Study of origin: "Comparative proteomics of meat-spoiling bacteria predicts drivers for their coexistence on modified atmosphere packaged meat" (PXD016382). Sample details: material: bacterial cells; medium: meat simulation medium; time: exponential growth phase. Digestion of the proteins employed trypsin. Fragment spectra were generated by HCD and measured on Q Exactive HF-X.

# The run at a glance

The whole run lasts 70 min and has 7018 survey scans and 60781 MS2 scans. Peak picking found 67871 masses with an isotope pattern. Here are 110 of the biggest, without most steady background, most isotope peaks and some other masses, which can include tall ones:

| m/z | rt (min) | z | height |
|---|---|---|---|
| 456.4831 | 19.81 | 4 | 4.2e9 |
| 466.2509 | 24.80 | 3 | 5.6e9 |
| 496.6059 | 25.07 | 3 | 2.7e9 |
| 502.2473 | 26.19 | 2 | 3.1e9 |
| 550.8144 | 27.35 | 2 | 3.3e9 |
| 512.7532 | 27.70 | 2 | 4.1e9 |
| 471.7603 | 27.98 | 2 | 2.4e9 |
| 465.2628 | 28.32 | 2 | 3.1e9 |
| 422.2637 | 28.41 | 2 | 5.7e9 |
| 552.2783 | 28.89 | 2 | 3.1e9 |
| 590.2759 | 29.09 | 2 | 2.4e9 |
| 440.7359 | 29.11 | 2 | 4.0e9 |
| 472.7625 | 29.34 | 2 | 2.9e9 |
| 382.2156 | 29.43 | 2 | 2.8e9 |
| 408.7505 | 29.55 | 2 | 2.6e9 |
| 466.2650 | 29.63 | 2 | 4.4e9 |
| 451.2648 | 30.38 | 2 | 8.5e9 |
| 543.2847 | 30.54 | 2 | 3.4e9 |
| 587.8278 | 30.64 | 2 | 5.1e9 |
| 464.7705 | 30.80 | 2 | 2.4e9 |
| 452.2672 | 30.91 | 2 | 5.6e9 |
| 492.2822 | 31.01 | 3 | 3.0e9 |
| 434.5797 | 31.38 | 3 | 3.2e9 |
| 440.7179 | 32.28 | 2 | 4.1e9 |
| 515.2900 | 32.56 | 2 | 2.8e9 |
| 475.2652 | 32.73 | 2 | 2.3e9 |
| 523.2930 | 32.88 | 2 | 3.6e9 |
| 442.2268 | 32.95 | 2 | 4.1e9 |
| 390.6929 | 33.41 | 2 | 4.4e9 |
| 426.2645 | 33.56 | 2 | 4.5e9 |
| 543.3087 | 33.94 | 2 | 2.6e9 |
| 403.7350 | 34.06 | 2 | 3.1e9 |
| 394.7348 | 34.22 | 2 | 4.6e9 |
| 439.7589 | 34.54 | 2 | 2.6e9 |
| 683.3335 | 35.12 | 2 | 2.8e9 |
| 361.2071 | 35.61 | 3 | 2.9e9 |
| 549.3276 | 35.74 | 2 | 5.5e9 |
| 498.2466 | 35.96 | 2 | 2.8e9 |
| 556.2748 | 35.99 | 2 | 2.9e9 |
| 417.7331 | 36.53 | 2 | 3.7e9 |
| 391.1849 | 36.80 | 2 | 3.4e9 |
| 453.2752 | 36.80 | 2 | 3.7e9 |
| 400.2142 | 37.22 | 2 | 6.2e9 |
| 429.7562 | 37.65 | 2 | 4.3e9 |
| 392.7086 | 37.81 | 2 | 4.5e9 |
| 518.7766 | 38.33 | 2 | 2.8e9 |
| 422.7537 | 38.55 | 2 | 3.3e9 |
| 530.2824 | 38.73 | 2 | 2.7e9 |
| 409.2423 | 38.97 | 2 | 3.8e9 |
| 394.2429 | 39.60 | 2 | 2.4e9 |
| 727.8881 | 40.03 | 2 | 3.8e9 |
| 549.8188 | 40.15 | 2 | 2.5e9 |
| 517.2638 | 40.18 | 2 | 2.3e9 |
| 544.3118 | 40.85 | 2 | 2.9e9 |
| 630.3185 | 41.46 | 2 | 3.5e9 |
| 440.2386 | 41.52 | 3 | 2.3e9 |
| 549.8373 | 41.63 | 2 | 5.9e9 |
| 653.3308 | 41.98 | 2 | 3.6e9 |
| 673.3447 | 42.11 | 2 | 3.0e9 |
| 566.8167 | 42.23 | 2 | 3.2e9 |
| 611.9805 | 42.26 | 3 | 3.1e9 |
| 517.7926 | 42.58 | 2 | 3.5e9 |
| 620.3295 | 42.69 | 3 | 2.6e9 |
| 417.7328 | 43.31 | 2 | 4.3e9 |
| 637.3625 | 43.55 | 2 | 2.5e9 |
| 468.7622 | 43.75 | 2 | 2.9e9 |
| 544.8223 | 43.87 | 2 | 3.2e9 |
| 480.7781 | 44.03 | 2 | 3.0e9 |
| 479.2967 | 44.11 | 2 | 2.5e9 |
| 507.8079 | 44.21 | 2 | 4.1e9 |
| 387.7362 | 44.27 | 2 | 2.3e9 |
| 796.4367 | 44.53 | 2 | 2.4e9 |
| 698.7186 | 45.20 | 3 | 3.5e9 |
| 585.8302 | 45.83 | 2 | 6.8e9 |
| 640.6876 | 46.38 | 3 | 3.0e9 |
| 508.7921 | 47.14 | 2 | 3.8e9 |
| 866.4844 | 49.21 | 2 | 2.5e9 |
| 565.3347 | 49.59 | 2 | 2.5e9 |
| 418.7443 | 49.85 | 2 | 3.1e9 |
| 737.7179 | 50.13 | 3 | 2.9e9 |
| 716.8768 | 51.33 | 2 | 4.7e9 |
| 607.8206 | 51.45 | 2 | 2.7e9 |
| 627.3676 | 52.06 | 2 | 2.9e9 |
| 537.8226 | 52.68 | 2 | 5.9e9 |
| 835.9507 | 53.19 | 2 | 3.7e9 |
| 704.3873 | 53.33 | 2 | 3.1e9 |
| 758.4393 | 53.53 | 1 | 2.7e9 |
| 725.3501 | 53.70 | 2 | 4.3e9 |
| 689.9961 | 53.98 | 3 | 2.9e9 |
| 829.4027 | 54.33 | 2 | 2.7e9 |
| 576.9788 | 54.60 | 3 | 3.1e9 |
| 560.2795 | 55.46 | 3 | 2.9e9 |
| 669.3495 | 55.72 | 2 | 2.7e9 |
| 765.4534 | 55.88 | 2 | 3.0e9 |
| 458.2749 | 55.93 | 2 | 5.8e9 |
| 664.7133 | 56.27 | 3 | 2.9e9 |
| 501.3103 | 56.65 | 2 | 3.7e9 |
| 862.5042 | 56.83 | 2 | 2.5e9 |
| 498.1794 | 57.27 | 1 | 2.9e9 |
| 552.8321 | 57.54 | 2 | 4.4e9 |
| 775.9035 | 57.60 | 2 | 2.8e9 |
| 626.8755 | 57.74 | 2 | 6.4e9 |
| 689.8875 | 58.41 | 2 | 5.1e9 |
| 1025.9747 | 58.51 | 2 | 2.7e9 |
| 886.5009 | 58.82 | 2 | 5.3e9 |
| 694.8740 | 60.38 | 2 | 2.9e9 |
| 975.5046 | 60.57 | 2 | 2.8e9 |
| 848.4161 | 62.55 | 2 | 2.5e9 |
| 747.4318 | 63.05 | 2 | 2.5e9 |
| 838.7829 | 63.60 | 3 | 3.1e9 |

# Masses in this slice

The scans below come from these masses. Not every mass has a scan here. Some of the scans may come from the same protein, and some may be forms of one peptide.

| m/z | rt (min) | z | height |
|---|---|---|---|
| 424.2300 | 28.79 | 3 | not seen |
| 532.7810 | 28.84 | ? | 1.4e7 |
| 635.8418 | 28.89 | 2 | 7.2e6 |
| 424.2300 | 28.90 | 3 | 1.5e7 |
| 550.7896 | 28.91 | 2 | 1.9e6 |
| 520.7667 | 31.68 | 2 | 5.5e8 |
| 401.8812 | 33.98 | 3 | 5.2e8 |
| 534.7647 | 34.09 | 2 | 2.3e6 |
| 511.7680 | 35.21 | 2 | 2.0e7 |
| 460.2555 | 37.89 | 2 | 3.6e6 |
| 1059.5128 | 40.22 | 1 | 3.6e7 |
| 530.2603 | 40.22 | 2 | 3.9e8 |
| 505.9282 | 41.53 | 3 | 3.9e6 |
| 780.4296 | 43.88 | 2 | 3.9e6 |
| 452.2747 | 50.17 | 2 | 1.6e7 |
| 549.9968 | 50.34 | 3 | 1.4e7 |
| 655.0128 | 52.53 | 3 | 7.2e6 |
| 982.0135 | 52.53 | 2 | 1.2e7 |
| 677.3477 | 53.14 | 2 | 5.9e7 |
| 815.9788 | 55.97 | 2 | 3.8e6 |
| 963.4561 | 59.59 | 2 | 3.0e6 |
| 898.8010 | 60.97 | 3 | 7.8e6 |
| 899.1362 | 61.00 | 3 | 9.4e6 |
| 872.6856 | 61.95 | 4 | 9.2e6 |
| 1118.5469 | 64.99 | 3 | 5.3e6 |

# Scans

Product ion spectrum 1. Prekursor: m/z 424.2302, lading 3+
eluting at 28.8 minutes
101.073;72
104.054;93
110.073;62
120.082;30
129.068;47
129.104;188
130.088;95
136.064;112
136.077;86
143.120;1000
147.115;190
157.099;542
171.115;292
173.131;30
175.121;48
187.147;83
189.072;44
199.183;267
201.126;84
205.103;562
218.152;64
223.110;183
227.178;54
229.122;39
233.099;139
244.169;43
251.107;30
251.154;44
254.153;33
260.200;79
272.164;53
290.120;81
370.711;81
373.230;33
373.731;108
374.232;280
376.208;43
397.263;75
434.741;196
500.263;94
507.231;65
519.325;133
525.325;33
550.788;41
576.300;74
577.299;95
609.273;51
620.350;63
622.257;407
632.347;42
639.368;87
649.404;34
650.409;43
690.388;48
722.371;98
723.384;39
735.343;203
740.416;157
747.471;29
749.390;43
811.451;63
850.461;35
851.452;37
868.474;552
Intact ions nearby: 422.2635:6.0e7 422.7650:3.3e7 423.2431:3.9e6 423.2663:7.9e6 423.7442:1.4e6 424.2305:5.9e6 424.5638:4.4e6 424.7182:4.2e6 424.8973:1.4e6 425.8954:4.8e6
Leading candidate: AVTMGATNQHLK - 99%
Source protein: Single-stranded-DNA-specific exonuclease RecJ (recJ, A0A9Q3SUI3)
Explained peaks: imm(Q) = 101.073; imm(M) = 104.054; imm(H) = 110.073; internal GA = 129.068; y(1)-H2O = 129.104; y(1)-NH3 = 130.088; a(2) = 143.120; y(1) = 147.115; b(2) = 171.115; internal VT-CO = 173.131; internal MG = 189.072; internal VT = 201.126; internal TM-CO = 205.103; internal TM = 233.099; a(3) = 244.169; internal HL = 251.154; b(3)-H2O = 254.153; y(2) = 260.200; b(3) = 272.164; internal TMG = 290.120; y(6)²⁺ = 370.711; y(3) = 397.263; y(8)²⁺ = 434.741; y(9)²⁺ = 500.263; y(4) = 525.325; y(10)²⁺ = 550.788; y(5) = 639.368; y(6)-NH3 = 723.384; y(6) = 740.416; y(7) = 811.451; y(8)-H2O = 850.461; y(8)-NH3 = 851.452; y(8) = 868.474

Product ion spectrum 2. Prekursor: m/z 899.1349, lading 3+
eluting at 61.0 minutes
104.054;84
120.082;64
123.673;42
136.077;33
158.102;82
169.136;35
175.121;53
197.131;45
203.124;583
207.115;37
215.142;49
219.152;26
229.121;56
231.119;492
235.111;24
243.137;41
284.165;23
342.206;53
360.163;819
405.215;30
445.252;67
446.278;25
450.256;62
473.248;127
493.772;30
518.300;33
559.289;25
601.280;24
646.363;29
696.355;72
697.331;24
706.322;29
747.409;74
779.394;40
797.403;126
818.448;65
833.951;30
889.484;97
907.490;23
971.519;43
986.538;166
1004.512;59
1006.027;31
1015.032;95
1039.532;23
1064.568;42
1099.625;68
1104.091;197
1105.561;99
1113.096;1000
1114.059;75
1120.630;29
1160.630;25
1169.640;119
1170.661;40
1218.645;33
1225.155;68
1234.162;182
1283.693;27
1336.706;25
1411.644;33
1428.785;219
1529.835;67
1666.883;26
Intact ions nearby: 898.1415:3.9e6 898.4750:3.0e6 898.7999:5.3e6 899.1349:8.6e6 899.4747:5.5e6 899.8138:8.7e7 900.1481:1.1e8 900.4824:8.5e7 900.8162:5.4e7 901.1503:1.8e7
Leading candidate: SFYDTFGGHASALGLAISPENLSALR selected as M+1 - 90%
Source protein: Single-stranded-DNA-specific exonuclease RecJ (recJ, A0A9Q3SUI3)
Explained peaks: imm(F) = 120.082; imm(Y) = 136.077; y(1) = 175.121; a(2) = 207.115; b(2) = 235.111; y(4) = 446.278; y(8)²⁺ = 450.256; y(9)²⁺ = 493.772; b(14)²⁺ = 706.322; y(9) = 986.538; y(10) = 1099.625; y(11) = 1170.661; b(14) = 1411.644

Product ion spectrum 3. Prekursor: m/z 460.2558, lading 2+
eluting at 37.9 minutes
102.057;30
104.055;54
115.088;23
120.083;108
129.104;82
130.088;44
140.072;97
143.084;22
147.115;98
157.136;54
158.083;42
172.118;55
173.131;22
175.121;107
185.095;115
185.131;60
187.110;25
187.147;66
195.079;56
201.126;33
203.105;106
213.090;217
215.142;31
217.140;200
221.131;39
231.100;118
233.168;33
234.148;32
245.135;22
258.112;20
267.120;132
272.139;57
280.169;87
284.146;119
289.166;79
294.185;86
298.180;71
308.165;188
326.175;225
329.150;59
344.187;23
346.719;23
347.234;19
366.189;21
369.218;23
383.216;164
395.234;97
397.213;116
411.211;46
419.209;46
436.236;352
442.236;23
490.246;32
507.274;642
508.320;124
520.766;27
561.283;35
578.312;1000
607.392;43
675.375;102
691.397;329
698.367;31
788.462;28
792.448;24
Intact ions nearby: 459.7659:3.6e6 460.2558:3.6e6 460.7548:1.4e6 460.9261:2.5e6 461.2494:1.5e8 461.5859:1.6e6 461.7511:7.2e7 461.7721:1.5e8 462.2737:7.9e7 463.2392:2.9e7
Leading candidate: none found

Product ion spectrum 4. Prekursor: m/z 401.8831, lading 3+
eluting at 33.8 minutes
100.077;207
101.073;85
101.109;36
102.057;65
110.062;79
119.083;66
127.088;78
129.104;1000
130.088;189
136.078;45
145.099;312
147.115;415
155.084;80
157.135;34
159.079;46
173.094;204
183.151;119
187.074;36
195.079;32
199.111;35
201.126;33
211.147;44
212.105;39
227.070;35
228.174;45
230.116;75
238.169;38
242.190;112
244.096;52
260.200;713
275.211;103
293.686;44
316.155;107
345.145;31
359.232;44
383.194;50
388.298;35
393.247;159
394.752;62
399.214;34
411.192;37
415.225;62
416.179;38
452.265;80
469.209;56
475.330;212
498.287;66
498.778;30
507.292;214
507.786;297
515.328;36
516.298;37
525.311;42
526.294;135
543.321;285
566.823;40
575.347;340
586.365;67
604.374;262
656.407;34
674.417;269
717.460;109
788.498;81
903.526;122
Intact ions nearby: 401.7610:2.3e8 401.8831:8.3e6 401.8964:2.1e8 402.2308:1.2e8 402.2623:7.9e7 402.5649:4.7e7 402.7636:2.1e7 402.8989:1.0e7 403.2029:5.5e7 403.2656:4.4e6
Leading candidate: unassigned

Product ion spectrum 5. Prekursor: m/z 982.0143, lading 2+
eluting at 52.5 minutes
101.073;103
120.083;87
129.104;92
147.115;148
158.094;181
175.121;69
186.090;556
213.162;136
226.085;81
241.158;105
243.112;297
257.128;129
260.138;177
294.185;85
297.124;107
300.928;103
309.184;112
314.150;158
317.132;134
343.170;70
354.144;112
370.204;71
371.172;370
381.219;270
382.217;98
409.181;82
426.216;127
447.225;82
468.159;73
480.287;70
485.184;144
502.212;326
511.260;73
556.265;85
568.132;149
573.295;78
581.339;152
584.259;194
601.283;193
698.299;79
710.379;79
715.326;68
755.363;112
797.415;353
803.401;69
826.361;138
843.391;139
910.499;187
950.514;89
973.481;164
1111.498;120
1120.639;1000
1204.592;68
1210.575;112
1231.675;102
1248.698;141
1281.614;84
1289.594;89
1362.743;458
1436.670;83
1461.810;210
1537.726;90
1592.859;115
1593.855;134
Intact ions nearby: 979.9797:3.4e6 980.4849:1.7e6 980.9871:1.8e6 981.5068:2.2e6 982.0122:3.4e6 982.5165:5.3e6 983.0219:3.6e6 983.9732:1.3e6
Leading candidate: NAGQMVNQPIISETVSFK - 99%
Source protein: Single-stranded-DNA-specific exonuclease RecJ (recJ, A0A9Q3SUI3)
Explained peaks: imm(Q) = 101.073; imm(F) = 120.083; y(1)-H2O = 129.104; y(1) = 147.115; a(2) = 158.094; b(2) = 186.090; b(3)-NH3 = 226.085; b(3) = 243.112; internal AGQ = 257.128; y(2) = 294.185; internal GQM = 317.132; b(4)-NH3 = 354.144; b(4) = 371.172; y(3) = 381.219; y(4) = 480.287; b(5)-NH3 = 485.184; b(5) = 502.212; y(5) = 581.339; b(6)-NH3 = 584.259; b(6) = 601.283; b(7)-NH3 = 698.299; y(6) = 710.379; b(7) = 715.326; y(7) = 797.415; b(8)-NH3 = 826.361; b(8) = 843.391; y(8) = 910.499; y(10) = 1120.639; y(11)-NH3 = 1231.675; y(11) = 1248.698; y(12) = 1362.743; y(13) = 1461.810; y(14) = 1592.859; y(14) 13C = 1593.855
Likely co-fragmented peptide: QNALTFDEELNLEDNAK, charge 2, m/z 982.48; its peaks: b(3) = 314.150; y(4) = 447.225; y(7) = 803.401; y(11) = 1289.594; y(12) = 1436.670; y(13) = 1537.726

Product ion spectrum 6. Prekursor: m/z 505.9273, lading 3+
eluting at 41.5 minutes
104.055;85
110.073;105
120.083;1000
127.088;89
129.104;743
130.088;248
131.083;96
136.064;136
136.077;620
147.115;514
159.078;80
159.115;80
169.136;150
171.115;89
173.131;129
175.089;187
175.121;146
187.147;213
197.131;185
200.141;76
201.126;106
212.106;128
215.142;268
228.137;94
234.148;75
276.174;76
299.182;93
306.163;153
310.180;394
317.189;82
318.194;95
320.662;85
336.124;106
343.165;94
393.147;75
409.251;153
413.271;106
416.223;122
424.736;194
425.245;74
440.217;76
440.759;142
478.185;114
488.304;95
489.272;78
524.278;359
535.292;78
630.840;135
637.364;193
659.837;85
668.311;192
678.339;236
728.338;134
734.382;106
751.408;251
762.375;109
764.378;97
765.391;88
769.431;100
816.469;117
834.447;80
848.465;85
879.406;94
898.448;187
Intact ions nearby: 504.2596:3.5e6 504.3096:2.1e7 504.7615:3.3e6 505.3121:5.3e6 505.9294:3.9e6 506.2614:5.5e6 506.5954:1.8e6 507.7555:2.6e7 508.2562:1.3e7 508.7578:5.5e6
Leading candidate: FKDGYGPNIDVYK - 99%
Source protein: Single-stranded-DNA-specific exonuclease RecJ (recJ, A0A9Q3SUI3)
Explained peaks: imm(F) = 120.083; y(1)-H2O = 129.104; y(1)-NH3 = 130.088; imm(Y) = 136.077; y(1) = 147.115; internal NI-CO = 200.141; internal PN = 212.106; internal NI = 228.137; b(2) = 276.174; y(2) = 310.180; internal DGY = 336.124; internal NID = 343.165; internal DGYG = 393.147; y(3) = 409.251; y(7)-NH3²⁺ = 416.223; y(7)²⁺ = 424.736; internal PNID = 440.217; y(4) = 524.278; y(5) = 637.364; b(6) = 668.311; y(6)-NH3 = 734.382; y(6) = 751.408; y(7) = 848.465; b(8) = 879.406

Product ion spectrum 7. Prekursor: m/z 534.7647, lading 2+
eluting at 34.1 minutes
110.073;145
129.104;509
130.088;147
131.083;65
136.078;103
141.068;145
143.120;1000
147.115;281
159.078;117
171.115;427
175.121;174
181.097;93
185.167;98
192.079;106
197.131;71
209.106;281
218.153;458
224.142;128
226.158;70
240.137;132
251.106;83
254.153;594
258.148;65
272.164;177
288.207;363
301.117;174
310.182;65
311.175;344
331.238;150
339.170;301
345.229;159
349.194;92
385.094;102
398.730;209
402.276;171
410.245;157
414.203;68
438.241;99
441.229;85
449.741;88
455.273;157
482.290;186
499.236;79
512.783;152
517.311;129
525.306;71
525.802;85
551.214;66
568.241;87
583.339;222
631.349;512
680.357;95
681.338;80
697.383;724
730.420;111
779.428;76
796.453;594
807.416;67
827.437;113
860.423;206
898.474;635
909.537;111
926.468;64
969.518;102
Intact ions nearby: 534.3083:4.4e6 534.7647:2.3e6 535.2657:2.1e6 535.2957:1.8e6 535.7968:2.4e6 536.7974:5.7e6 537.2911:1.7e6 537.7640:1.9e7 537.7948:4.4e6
Leading candidate: AHNS(+27.99)LDDLR - 40%
Source protein: YtxH domain-containing protein (KII88_01595, A0AB35FY19), if the peptide is right
Explained peaks: imm(H) = 110.073; y(1) = 175.121; b(2) = 209.106; y(2) = 288.207; y(5) = 631.349; y(7) = 860.423

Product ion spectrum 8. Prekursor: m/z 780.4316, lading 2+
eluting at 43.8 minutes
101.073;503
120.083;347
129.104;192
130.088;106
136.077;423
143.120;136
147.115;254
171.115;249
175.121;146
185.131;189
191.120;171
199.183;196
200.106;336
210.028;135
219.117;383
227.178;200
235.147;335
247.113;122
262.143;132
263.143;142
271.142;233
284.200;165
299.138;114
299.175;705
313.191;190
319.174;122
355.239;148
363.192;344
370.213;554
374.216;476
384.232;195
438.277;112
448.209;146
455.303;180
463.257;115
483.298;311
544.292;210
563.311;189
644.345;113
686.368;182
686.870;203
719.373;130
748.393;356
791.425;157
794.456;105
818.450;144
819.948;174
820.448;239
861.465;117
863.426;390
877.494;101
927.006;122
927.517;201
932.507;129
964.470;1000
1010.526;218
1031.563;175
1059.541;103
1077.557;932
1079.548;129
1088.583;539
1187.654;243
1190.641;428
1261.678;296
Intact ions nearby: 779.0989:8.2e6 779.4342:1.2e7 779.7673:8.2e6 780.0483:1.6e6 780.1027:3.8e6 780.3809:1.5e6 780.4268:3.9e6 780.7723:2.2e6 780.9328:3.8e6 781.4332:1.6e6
Leading candidate: VAQALLTDGQSITDK - 99%
Source protein: Single-stranded-DNA-specific exonuclease RecJ (recJ, A0A9Q3SUI3)
Explained peaks: imm(Q) = 101.073; y(1)-H2O = 129.104; y(1)-NH3 = 130.088; a(2) = 143.120; y(1) = 147.115; b(2) = 171.115; internal AL = 185.131; internal LL-CO = 199.183; internal AQ = 200.106; internal LL = 227.178; y(2) = 262.143; internal AQA = 271.142; b(3) = 299.175; internal QAL = 313.191; y(3) = 363.192; b(4) = 370.213; internal AQAL = 384.232; a(5) = 455.303; b(5) = 483.298; y(5) = 563.311; y(13)-H2O²⁺ = 686.368; y(13)-H2O²⁺ 13C = 686.870; y(7) = 748.393; b(8)-H2O = 794.456; y(8) = 863.426; y(9) = 964.470; y(10)-H2O = 1059.541; y(10) = 1077.557; y(11) = 1190.641; y(12) = 1261.678

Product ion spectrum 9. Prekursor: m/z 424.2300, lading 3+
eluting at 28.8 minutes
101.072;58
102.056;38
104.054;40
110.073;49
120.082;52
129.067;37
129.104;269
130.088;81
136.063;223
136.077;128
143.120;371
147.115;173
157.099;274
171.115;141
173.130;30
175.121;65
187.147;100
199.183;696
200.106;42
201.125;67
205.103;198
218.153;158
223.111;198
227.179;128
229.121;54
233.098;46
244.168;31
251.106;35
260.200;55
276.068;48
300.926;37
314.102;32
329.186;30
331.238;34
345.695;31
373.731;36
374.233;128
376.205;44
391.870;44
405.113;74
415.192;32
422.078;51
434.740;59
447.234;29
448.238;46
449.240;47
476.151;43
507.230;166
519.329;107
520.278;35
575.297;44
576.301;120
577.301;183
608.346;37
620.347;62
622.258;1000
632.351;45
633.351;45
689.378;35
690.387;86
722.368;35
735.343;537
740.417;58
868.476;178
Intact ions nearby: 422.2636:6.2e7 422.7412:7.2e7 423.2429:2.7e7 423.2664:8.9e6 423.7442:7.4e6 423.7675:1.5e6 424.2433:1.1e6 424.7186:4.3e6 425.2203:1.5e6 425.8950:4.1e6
The same precursor as scan 1 and at about the same time. Recurring here: that scan's b(2), y(1), y(2), y(6), y(8) and y(8)²⁺.
Leading candidate: AVTMGATNQHLK - 90%
Source protein: Single-stranded-DNA-specific exonuclease RecJ (recJ, A0A9Q3SUI3)
Explained peaks: imm(Q) = 101.072; imm(M) = 104.054; imm(H) = 110.073; y(1)-H2O = 129.104; y(1)-NH3 = 130.088; a(2) = 143.120; y(1) = 147.115; b(2) = 171.115; a(3) = 244.168; y(2) = 260.200; y(8)²⁺ = 434.740; y(6) = 740.417; y(8) = 868.476

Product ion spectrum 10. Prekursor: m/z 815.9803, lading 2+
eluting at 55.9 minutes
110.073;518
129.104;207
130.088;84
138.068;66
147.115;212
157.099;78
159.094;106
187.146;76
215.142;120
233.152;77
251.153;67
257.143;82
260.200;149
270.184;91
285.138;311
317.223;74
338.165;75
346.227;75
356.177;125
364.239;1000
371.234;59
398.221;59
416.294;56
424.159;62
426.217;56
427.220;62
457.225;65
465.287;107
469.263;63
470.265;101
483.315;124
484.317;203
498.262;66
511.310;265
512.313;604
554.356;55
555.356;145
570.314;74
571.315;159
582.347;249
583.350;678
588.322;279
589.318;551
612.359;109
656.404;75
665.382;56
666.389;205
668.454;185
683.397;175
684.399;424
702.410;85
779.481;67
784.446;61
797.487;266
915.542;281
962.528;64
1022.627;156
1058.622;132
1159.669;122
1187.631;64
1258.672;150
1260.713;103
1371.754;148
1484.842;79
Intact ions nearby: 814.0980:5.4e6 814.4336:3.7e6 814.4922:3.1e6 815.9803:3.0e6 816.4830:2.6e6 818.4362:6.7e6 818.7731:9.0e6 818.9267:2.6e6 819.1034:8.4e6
Leading candidate: (-17.03)-QINDNPRPGLVALLK - 90%
Source protein: Single-stranded-DNA-specific exonuclease RecJ (recJ, A0A9Q3SUI3)
Explained peaks: y(1)-H2O = 129.104; y(1)-NH3 = 130.088; y(1) = 147.115; y(2) = 260.200; b(11) = 1187.631; b(12) = 1258.672; b(13) = 1371.754; b(14) = 1484.842

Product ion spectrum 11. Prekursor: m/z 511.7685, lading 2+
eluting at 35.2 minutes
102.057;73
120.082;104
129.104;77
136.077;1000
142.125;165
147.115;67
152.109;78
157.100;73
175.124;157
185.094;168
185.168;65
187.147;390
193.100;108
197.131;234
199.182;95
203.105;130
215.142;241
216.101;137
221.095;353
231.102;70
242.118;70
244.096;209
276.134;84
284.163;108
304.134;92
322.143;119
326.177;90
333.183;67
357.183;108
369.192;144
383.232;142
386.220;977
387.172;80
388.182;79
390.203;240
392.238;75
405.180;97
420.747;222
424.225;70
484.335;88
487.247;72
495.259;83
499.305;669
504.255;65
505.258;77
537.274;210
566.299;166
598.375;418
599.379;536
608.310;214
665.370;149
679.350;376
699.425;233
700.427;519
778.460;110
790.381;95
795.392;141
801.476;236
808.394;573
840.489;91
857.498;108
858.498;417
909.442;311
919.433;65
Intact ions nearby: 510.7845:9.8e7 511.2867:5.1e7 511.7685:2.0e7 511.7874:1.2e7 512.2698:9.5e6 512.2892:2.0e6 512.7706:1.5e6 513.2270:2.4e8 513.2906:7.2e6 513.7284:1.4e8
Leading candidate: LTEAAFGGEK - 99%
Source protein: Single-stranded-DNA-specific exonuclease RecJ (recJ, A0A9Q3SUI3)
Explained peaks: imm(E) = 102.057; imm(F) = 120.082; y(1)-H2O = 129.104; y(1) = 147.115; a(2) = 187.147; b(2)-H2O = 197.131; b(2) = 215.142; internal GGE = 244.096; b(3)-H2O = 326.177; y(3) = 333.183; y(4) = 390.203; y(5) = 537.274; y(6) = 608.310; y(7) = 679.350; y(8)-H2O = 790.381; y(8) = 808.394; y(9) = 909.442
Likely co-fragmented peptide: YGTTVIPNR, charge 2, m/z 510.78; its peaks: b(2) = 221.095; b(3) = 322.143; y(3) = 386.220; y(4) = 499.305; y(5) = 598.375; y(6) = 699.425; y(8) = 857.498

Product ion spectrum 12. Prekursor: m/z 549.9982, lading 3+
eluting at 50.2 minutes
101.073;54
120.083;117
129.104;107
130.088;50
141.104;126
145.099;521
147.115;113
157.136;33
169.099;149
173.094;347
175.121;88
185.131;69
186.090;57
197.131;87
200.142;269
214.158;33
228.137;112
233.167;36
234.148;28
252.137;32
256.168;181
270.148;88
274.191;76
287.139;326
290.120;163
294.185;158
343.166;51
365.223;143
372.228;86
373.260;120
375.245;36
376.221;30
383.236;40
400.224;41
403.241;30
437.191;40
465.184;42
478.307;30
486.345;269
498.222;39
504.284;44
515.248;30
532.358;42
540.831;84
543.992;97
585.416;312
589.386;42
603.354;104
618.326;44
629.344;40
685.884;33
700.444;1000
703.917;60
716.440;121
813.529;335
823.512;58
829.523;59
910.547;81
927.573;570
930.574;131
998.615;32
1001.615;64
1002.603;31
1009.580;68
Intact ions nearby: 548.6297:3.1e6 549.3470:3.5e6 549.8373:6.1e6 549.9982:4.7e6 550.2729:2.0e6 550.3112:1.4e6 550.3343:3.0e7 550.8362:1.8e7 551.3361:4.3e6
Leading candidate: QINDNPRPGLVALLK - 90%
Source protein: Single-stranded-DNA-specific exonuclease RecJ (recJ, A0A9Q3SUI3)
Explained peaks: a(1) = 101.073; y(1)-H2O = 129.104; y(1)-NH3 = 130.088; y(1) = 147.115; a(2) = 214.158; y(10)²⁺ = 532.358; parent-H2O³⁺ = 543.992; y(11)²⁺ = 589.386; b(12)-H2O²⁺ = 629.344; b(13)-H2O²⁺ = 685.884; y(13)²⁺ = 703.917

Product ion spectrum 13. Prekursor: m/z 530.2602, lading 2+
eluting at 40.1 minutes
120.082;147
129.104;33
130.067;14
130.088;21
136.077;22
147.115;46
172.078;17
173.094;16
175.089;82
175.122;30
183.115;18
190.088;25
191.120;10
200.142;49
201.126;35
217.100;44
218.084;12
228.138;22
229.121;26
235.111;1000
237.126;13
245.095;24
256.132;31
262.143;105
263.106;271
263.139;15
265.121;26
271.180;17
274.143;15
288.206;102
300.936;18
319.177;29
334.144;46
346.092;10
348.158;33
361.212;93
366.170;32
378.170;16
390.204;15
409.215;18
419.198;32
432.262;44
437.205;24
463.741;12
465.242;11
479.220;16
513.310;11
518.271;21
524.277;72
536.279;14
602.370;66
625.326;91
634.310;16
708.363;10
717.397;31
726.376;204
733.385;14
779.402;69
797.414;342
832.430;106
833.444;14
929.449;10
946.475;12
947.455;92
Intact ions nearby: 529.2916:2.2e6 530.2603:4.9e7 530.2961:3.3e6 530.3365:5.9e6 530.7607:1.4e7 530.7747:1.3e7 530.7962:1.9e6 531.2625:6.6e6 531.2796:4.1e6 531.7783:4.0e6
Leading candidate: DFATTYVDK - 99%
Source protein: YtxH domain-containing protein (KII88_01595, A0AB35FY19)
Explained peaks: imm(F) = 120.082; y(1)-H2O = 129.104; y(1)-NH3 = 130.088; imm(Y) = 136.077; y(1) = 147.115; internal AT = 173.094; a(2) = 235.111; internal TY-CO = 237.126; b(2)-H2O = 245.095; internal ATT-H2O = 256.132; y(2) = 262.143; b(2) = 263.106; internal TY = 265.121; internal ATT = 274.143; b(3) = 334.144; internal TTY-H2O = 348.158; y(3) = 361.212; internal TTY = 366.170; internal YVD = 378.170; y(7)-H2O²⁺ = 390.204; internal ATTY = 437.205; y(8)-H2O²⁺ = 463.741; internal TTYV = 465.242; internal TYVD = 479.220; y(4) = 524.277; y(5) = 625.326; y(6)-H2O = 708.363; y(6) = 726.376; y(7)-H2O = 779.402; y(7) = 797.414

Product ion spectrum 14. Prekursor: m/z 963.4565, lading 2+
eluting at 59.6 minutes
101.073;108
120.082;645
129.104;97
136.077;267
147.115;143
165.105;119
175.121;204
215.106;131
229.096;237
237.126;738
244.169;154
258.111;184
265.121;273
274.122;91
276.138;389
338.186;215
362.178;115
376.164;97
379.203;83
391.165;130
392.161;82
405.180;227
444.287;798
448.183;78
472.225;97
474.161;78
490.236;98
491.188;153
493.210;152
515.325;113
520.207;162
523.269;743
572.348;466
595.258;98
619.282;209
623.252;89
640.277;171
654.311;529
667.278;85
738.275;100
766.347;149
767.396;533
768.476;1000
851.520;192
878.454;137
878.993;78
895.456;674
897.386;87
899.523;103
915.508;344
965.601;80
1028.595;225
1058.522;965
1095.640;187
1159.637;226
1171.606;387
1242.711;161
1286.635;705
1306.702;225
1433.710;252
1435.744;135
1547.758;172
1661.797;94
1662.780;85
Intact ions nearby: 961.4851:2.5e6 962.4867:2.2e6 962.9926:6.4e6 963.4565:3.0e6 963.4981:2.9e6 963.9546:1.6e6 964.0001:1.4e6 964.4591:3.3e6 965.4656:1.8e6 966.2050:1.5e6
Leading candidate: TYNNFDLYQLMGQYR - 99%
Source protein: Single-stranded-DNA-specific exonuclease RecJ (recJ, A0A9Q3SUI3)
Explained peaks: imm(Q) = 101.073; imm(F) = 120.082; imm(Y) = 136.077; y(1) = 175.121; internal NN = 229.096; a(2) = 237.126; b(2) = 265.121; y(2) = 338.186; internal NNF = 376.164; internal YNN = 392.161; b(4) = 493.210; y(4) = 523.269; b(5)-NH3 = 623.252; b(5) = 640.277; y(5) = 654.311; b(6)-NH3 = 738.275; y(6) = 767.396; y(7) = 895.456; y(8) = 1058.522; y(9) = 1171.606; y(10) = 1286.635; y(11) = 1433.710; y(12) = 1547.758; y(13) = 1661.797
Likely co-fragmented peptide: VDFQEFM(+15.99)IMPVGAPTVK, charge 2, m/z 962.99; its peaks: y(1) = 147.115; b(2) = 215.106; b(3) = 362.178; y(4) = 444.287; b(4) = 490.236; y(5) = 515.325; y(6) = 572.348; b(5) = 619.282; b(6) = 766.347; y(8) = 768.476; y(11) = 1159.637; y(12) = 1306.702; y(13) = 1435.744

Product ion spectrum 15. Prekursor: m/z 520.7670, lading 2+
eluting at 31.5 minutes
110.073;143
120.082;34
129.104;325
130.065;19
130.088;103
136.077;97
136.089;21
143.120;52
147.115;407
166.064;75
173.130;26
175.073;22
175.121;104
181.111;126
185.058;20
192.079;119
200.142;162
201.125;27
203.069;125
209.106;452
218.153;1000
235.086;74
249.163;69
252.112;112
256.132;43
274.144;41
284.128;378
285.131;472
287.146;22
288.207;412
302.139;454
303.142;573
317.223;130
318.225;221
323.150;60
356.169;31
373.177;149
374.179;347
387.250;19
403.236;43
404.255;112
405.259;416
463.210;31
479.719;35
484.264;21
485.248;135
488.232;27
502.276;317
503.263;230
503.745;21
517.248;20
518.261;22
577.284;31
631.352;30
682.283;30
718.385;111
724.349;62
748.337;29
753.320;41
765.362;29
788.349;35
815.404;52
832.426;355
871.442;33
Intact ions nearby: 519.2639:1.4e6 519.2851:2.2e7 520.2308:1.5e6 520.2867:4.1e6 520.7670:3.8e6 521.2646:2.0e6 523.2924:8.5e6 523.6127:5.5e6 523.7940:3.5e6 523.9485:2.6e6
Leading candidate: AHNSLDDLR - 99%
Source protein: YtxH domain-containing protein (KII88_01595, A0AB35FY19)
Explained peaks: imm(H) = 110.073; y(1) = 175.121; a(2) = 181.111; b(2) = 209.106; y(2) = 288.207; b(3) = 323.150; y(3) = 403.236; y(8)²⁺ = 485.248; y(4) = 518.261; y(5) = 631.352; y(6) = 718.385; b(7) = 753.320; y(7)-NH3 = 815.404; y(7) = 832.426

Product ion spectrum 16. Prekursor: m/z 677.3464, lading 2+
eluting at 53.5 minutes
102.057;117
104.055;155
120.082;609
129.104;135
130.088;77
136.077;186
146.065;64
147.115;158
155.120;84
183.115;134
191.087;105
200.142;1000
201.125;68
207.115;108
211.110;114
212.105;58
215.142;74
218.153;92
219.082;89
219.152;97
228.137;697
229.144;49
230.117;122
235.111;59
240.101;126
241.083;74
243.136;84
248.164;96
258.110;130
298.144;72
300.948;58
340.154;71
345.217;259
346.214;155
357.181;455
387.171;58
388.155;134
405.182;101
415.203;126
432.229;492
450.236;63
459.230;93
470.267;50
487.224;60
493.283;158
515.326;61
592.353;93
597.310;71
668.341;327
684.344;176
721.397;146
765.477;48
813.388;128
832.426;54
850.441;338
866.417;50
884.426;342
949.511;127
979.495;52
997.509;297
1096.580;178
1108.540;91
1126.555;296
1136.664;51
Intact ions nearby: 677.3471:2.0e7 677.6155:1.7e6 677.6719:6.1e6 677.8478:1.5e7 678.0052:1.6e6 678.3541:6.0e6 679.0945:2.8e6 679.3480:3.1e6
Leading candidate: QEFVEEVFGAAK - 99%
Source protein: Single-stranded-DNA-specific exonuclease RecJ (recJ, A0A9Q3SUI3)
Explained peaks: imm(E) = 102.057; imm(F) = 120.082; y(1)-H2O = 129.104; y(1)-NH3 = 130.088; y(1) = 147.115; y(2)-H2O = 200.142; y(2)-NH3 = 201.125; y(2) = 218.153; a(2) = 230.117; b(2)-H2O = 240.101; b(2)-NH3 = 241.083; b(2) = 258.110; y(4) = 346.214; b(3)-H2O = 387.171; b(3)-NH3 = 388.155; b(3) = 405.182; b(4)-NH3 = 487.224; y(5) = 493.283; y(6) = 592.353; parent-H2O²⁺ = 668.341; y(7) = 721.397; y(8)-H2O = 832.426; y(8) = 850.441; y(9) = 949.511; y(10) = 1096.580

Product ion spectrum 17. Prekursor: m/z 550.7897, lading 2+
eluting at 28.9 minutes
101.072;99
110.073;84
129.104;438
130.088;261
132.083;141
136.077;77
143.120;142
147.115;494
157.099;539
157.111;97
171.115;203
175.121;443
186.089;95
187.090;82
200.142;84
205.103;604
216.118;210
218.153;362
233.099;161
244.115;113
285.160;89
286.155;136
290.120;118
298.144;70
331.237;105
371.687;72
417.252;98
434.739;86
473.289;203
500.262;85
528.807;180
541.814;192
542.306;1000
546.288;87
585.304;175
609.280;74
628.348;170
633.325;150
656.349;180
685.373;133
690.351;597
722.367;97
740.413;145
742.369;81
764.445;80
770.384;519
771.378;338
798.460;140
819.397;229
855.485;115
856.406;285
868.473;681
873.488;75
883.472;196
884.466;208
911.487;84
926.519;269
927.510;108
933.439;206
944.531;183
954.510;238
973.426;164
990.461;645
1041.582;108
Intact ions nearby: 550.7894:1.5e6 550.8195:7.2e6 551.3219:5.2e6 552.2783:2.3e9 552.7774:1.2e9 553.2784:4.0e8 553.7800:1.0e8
Compared with scan 9, this peptide measures about 170.10 Da lighter. Shared peaks include scan 9's y(1), y(6), y(8) and y(8)²⁺.
Leading candidate: TMGATNQHLK - 99%
Source protein: Single-stranded-DNA-specific exonuclease RecJ (recJ, A0A9Q3SUI3)
Explained peaks: imm(Q) = 101.072; imm(H) = 110.073; y(1)-H2O = 129.104; y(1)-NH3 = 130.088; y(1) = 147.115; a(2) = 205.103; b(2) = 233.099; b(3) = 290.120; y(8)²⁺ = 434.739; y(9)²⁺ = 500.262; y(6) = 740.413; y(8) = 868.473

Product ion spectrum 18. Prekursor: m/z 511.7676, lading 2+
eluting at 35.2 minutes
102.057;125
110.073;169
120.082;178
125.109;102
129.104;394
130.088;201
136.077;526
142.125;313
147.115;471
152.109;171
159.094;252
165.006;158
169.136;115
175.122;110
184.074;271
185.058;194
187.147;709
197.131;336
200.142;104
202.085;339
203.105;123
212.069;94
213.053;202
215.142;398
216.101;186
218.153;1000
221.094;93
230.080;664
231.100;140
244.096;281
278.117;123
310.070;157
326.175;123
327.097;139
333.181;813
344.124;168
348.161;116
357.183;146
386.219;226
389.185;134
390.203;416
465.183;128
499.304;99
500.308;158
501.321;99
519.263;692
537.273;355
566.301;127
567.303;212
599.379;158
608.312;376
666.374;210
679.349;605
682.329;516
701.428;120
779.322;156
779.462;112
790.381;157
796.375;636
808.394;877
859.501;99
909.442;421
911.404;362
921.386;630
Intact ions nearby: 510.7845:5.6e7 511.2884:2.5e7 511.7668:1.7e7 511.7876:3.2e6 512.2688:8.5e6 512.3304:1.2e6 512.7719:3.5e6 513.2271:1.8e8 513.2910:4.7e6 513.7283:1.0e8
Same precursor as scan 11 and at about the same time. Shared peaks include that scan's y(1), y(3), y(4), y(5), y(6), y(7), y(8) and y(9).
Leading candidate: LTEAAFGGEK - 99%
Source protein: Single-stranded-DNA-specific exonuclease RecJ (recJ, A0A9Q3SUI3)
Explained peaks: imm(E) = 102.057; imm(F) = 120.082; y(1)-H2O = 129.104; y(1)-NH3 = 130.088; y(1) = 147.115; a(2) = 187.147; b(2)-H2O = 197.131; b(2) = 215.142; internal GGE = 244.096; b(3)-H2O = 326.175; y(3) = 333.181; y(4) = 390.203; y(5)-H2O = 519.263; y(5) = 537.273; y(6) = 608.312; y(7) = 679.349; y(8)-H2O = 790.381; y(8) = 808.394; y(9) = 909.442

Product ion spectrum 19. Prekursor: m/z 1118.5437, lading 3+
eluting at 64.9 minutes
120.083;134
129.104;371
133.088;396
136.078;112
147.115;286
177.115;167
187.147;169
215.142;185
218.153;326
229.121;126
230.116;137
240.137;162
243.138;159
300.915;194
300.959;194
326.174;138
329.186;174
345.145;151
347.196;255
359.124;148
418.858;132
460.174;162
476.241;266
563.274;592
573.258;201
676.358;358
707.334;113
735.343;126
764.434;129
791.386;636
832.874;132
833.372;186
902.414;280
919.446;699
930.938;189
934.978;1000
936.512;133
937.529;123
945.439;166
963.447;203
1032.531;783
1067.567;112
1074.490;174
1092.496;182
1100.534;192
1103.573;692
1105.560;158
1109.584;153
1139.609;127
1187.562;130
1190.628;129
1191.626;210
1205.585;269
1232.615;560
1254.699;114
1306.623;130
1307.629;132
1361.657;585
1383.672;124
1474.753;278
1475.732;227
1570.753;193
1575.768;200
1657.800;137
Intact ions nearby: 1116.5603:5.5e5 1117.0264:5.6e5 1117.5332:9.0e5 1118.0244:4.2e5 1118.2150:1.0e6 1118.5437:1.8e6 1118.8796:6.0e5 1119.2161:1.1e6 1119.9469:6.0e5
Leading candidate: EKFSNEDIELTQDDLTLEEALQDLSEEAK selected as M+1 - 65%; alternatively EKFSNEDIELTQDDLTLEEALQN(+0.98)LSEEAK selected as M+1 - 25%
Explained peaks (best match): imm(F) = 120.083; y(1)-H2O = 129.104; y(1) = 147.115; internal LT-CO = 187.147; internal LT = 215.142; y(2) = 218.153; internal DI = 229.121; internal TQ = 230.116; b(2)-H2O = 240.137; internal IE = 243.138; y(3)-H2O = 329.186; internal TQD = 345.145; y(3) = 347.196; internal NED = 359.124; internal TQDD = 460.174; y(4) = 476.241; y(5) = 563.274; y(6) = 676.358; b(6) = 735.343; y(7) = 791.386; b(14)²⁺ = 832.874; b(14)²⁺ 13C = 833.372; y(8)-NH3 = 902.414; y(8) = 919.446; b(16)-H2O²⁺ = 930.938; b(8)-H2O = 945.439; b(8) = 963.447; y(9) = 1032.531; b(9)-H2O = 1074.490; b(9) = 1092.496; y(10) = 1103.573; b(10)-H2O = 1187.562; b(10) = 1205.585; y(11) = 1232.615; b(11) = 1306.623; b(11) 13C = 1307.629; y(12) = 1361.657; y(13) = 1474.753

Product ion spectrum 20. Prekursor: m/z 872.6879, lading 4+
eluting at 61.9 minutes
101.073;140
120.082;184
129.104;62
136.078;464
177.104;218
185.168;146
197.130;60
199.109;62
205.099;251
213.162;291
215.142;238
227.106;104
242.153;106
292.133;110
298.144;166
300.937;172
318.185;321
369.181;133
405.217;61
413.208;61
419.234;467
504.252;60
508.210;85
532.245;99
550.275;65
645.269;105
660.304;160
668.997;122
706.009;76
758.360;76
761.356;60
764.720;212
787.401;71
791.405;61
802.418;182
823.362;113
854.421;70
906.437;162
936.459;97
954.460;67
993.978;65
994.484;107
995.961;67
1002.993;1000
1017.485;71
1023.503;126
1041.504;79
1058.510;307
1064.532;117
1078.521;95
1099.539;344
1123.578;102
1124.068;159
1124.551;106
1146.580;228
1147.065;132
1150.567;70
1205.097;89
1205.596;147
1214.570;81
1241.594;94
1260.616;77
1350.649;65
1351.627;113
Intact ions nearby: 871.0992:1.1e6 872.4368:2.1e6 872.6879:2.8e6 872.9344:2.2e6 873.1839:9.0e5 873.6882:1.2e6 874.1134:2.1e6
Leading candidate: GFITPEAAYQYLQPSIDQLHDPMLLHDMDK selected as M+1 - 85%
Source protein: Single-stranded-DNA-specific exonuclease RecJ (recJ, A0A9Q3SUI3)
Explained peaks: imm(Q) = 101.073; imm(F) = 120.082; y(1)-H2O = 129.104; imm(Y) = 136.078; a(2) = 177.104; internal IT-H2O = 197.130; internal TP = 199.109; b(2) = 205.099; internal IT = 215.142; internal PE = 227.106; internal LQ = 242.153; internal YQ = 292.133; internal PEA = 298.144; b(3) = 318.185; internal PEAA = 369.181; internal QYL = 405.217; internal PSID = 413.208; b(4) = 419.234; y(4) = 508.210; internal PEAAY = 532.245; y(9)²⁺ = 550.275; y(5) = 645.269; internal PEAAYQ = 660.304; y(17)³⁺ = 668.997; y(6) = 758.360; b(8) = 787.401; y(7)-NH3 = 854.421; y(16)²⁺ = 954.460; y(17)-H2O²⁺ = 993.978; y(17)-NH3²⁺ = 994.484; y(17)²⁺ = 1002.993; y(26)³⁺ = 1023.503; y(18)-NH3²⁺ = 1058.510; b(10) = 1078.521; y(9) = 1099.539; y(20)²⁺ = 1205.097; y(20)²⁺ 13C = 1205.596; y(10) = 1214.570; b(11) = 1241.594; y(21)-NH3²⁺ = 1260.616; y(22)²⁺ = 1350.649; y(11) = 1351.627

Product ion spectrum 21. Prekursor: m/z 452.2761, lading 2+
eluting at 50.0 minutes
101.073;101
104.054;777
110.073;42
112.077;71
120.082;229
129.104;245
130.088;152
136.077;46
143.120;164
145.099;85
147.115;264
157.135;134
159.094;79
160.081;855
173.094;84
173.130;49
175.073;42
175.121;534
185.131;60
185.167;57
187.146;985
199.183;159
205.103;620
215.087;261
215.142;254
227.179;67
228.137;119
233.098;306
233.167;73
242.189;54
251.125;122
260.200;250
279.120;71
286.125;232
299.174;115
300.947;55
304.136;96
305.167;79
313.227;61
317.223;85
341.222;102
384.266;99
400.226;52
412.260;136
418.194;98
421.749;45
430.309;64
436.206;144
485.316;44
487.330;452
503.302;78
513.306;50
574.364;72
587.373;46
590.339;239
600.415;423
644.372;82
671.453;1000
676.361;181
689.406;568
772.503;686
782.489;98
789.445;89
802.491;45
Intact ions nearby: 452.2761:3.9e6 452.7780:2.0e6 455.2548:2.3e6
Leading candidate: TLVSWGLK - 99%
Source protein: Single-stranded-DNA-specific exonuclease RecJ (recJ, A0A9Q3SUI3)
Explained peaks: y(1)-H2O = 129.104; y(1)-NH3 = 130.088; y(1) = 147.115; imm(W) = 159.094; a(2) = 187.146; b(2) = 215.142; y(2)-H2O = 242.189; y(2) = 260.200; y(3) = 317.223; y(4) = 503.302; y(5) = 590.339; y(6) = 689.406; y(7) = 802.491

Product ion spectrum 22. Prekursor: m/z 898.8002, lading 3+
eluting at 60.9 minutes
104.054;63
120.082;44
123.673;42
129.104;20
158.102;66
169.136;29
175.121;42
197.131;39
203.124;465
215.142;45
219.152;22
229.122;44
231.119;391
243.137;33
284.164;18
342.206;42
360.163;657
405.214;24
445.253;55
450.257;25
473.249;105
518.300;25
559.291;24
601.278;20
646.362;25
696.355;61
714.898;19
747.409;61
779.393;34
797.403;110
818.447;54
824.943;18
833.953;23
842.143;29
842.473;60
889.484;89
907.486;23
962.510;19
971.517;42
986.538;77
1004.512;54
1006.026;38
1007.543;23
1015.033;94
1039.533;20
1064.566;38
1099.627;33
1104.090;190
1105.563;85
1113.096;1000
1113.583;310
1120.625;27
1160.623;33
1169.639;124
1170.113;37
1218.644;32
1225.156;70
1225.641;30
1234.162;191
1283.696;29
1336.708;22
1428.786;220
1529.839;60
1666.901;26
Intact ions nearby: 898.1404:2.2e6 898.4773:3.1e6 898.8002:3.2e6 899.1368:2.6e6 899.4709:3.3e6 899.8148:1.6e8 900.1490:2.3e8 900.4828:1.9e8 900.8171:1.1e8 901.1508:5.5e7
Leading candidate: SFYDTFGGHASALGLAISPENLSALR - 40%; alternatively ITQQVQTNSDLKANVDELSRYDR selected as M+1 - 15%
The evidence is split between these peptides.
Source protein: Single-stranded-DNA-specific exonuclease RecJ (recJ, A0A9Q3SUI3), if the peptide is right
Explained peaks (best match): imm(F) = 120.082; y(1) = 175.121; y(8)²⁺ = 450.257; y(9) = 986.538; y(10) = 1099.627

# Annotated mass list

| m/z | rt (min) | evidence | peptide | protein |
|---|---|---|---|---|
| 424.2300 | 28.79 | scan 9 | AVTMGATNQHLK | recJ |
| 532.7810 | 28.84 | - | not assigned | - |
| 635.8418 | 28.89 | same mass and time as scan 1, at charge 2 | AVTMGATNQHLK | recJ |
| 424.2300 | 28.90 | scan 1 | AVTMGATNQHLK | recJ |
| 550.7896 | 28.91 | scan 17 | TMGATNQHLK | recJ |
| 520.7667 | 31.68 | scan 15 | AHNSLDDLR | YtxH domain-containing protein (A0AB35FY19) |
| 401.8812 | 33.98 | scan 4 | not assigned | - |
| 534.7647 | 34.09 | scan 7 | AHNS(+27.99)LDDLR (only a guess) | YtxH domain-containing protein (A0AB35FY19), if the peptide is right |
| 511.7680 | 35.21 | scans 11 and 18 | LTEAAFGGEK | recJ |
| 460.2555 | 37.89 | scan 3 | not assigned | - |
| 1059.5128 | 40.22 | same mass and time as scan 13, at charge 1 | DFATTYVDK | YtxH domain-containing protein (A0AB35FY19) |
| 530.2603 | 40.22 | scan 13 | DFATTYVDK | YtxH domain-containing protein (A0AB35FY19) |
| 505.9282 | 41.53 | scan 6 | FKDGYGPNIDVYK | recJ |
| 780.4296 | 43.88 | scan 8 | VAQALLTDGQSITDK | recJ |
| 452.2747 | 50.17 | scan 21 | TLVSWGLK | recJ |
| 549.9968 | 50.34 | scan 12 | QINDNPRPGLVALLK | recJ |
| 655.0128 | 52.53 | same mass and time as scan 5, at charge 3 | NAGQMVNQPIISETVSFK | recJ |
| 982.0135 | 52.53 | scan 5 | NAGQMVNQPIISETVSFK | recJ |
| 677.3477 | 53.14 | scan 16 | QEFVEEVFGAAK | recJ |
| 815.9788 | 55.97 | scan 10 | (-17.03)-QINDNPRPGLVALLK | recJ |
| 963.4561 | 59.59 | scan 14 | TYNNFDLYQLMGQYR | recJ |
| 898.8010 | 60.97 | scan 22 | SFYDTFGGHASALGLAISPENLSALR (only a guess) | recJ, if the peptide is right |
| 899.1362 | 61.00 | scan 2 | SFYDTFGGHASALGLAISPENLSALR selected as M+1 | recJ |
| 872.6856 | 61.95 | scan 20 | GFITPEAAYQYLQPSIDQLHDPMLLHDMDK selected as M+1 | recJ |
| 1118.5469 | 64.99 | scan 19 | EKFSNEDIELTQDDLTLEEALQDLSEEAK selected as M+1 (uncertain) | - |

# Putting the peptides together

- Scans 1, 2, 5, 6, 8, 9, 10, 11, 12, 14, 16, 17, 18, 20 and 21: 12 peptides of Single-stranded-DNA-specific exonuclease RecJ (recJ, A0A9Q3SUI3). These scans cover residues 38-67, 72-81, 118-130, 205-219, 247-287, 331-342, 399-439 and 499-510 of its 654 residues. Scan 22 may belong here too.
- Scans 13 and 15: 2 peptides of YtxH domain-containing protein (KII88_01595, A0AB35FY19). These scans cover residues 107-124 of its 196 residues. Scan 7 may belong here too.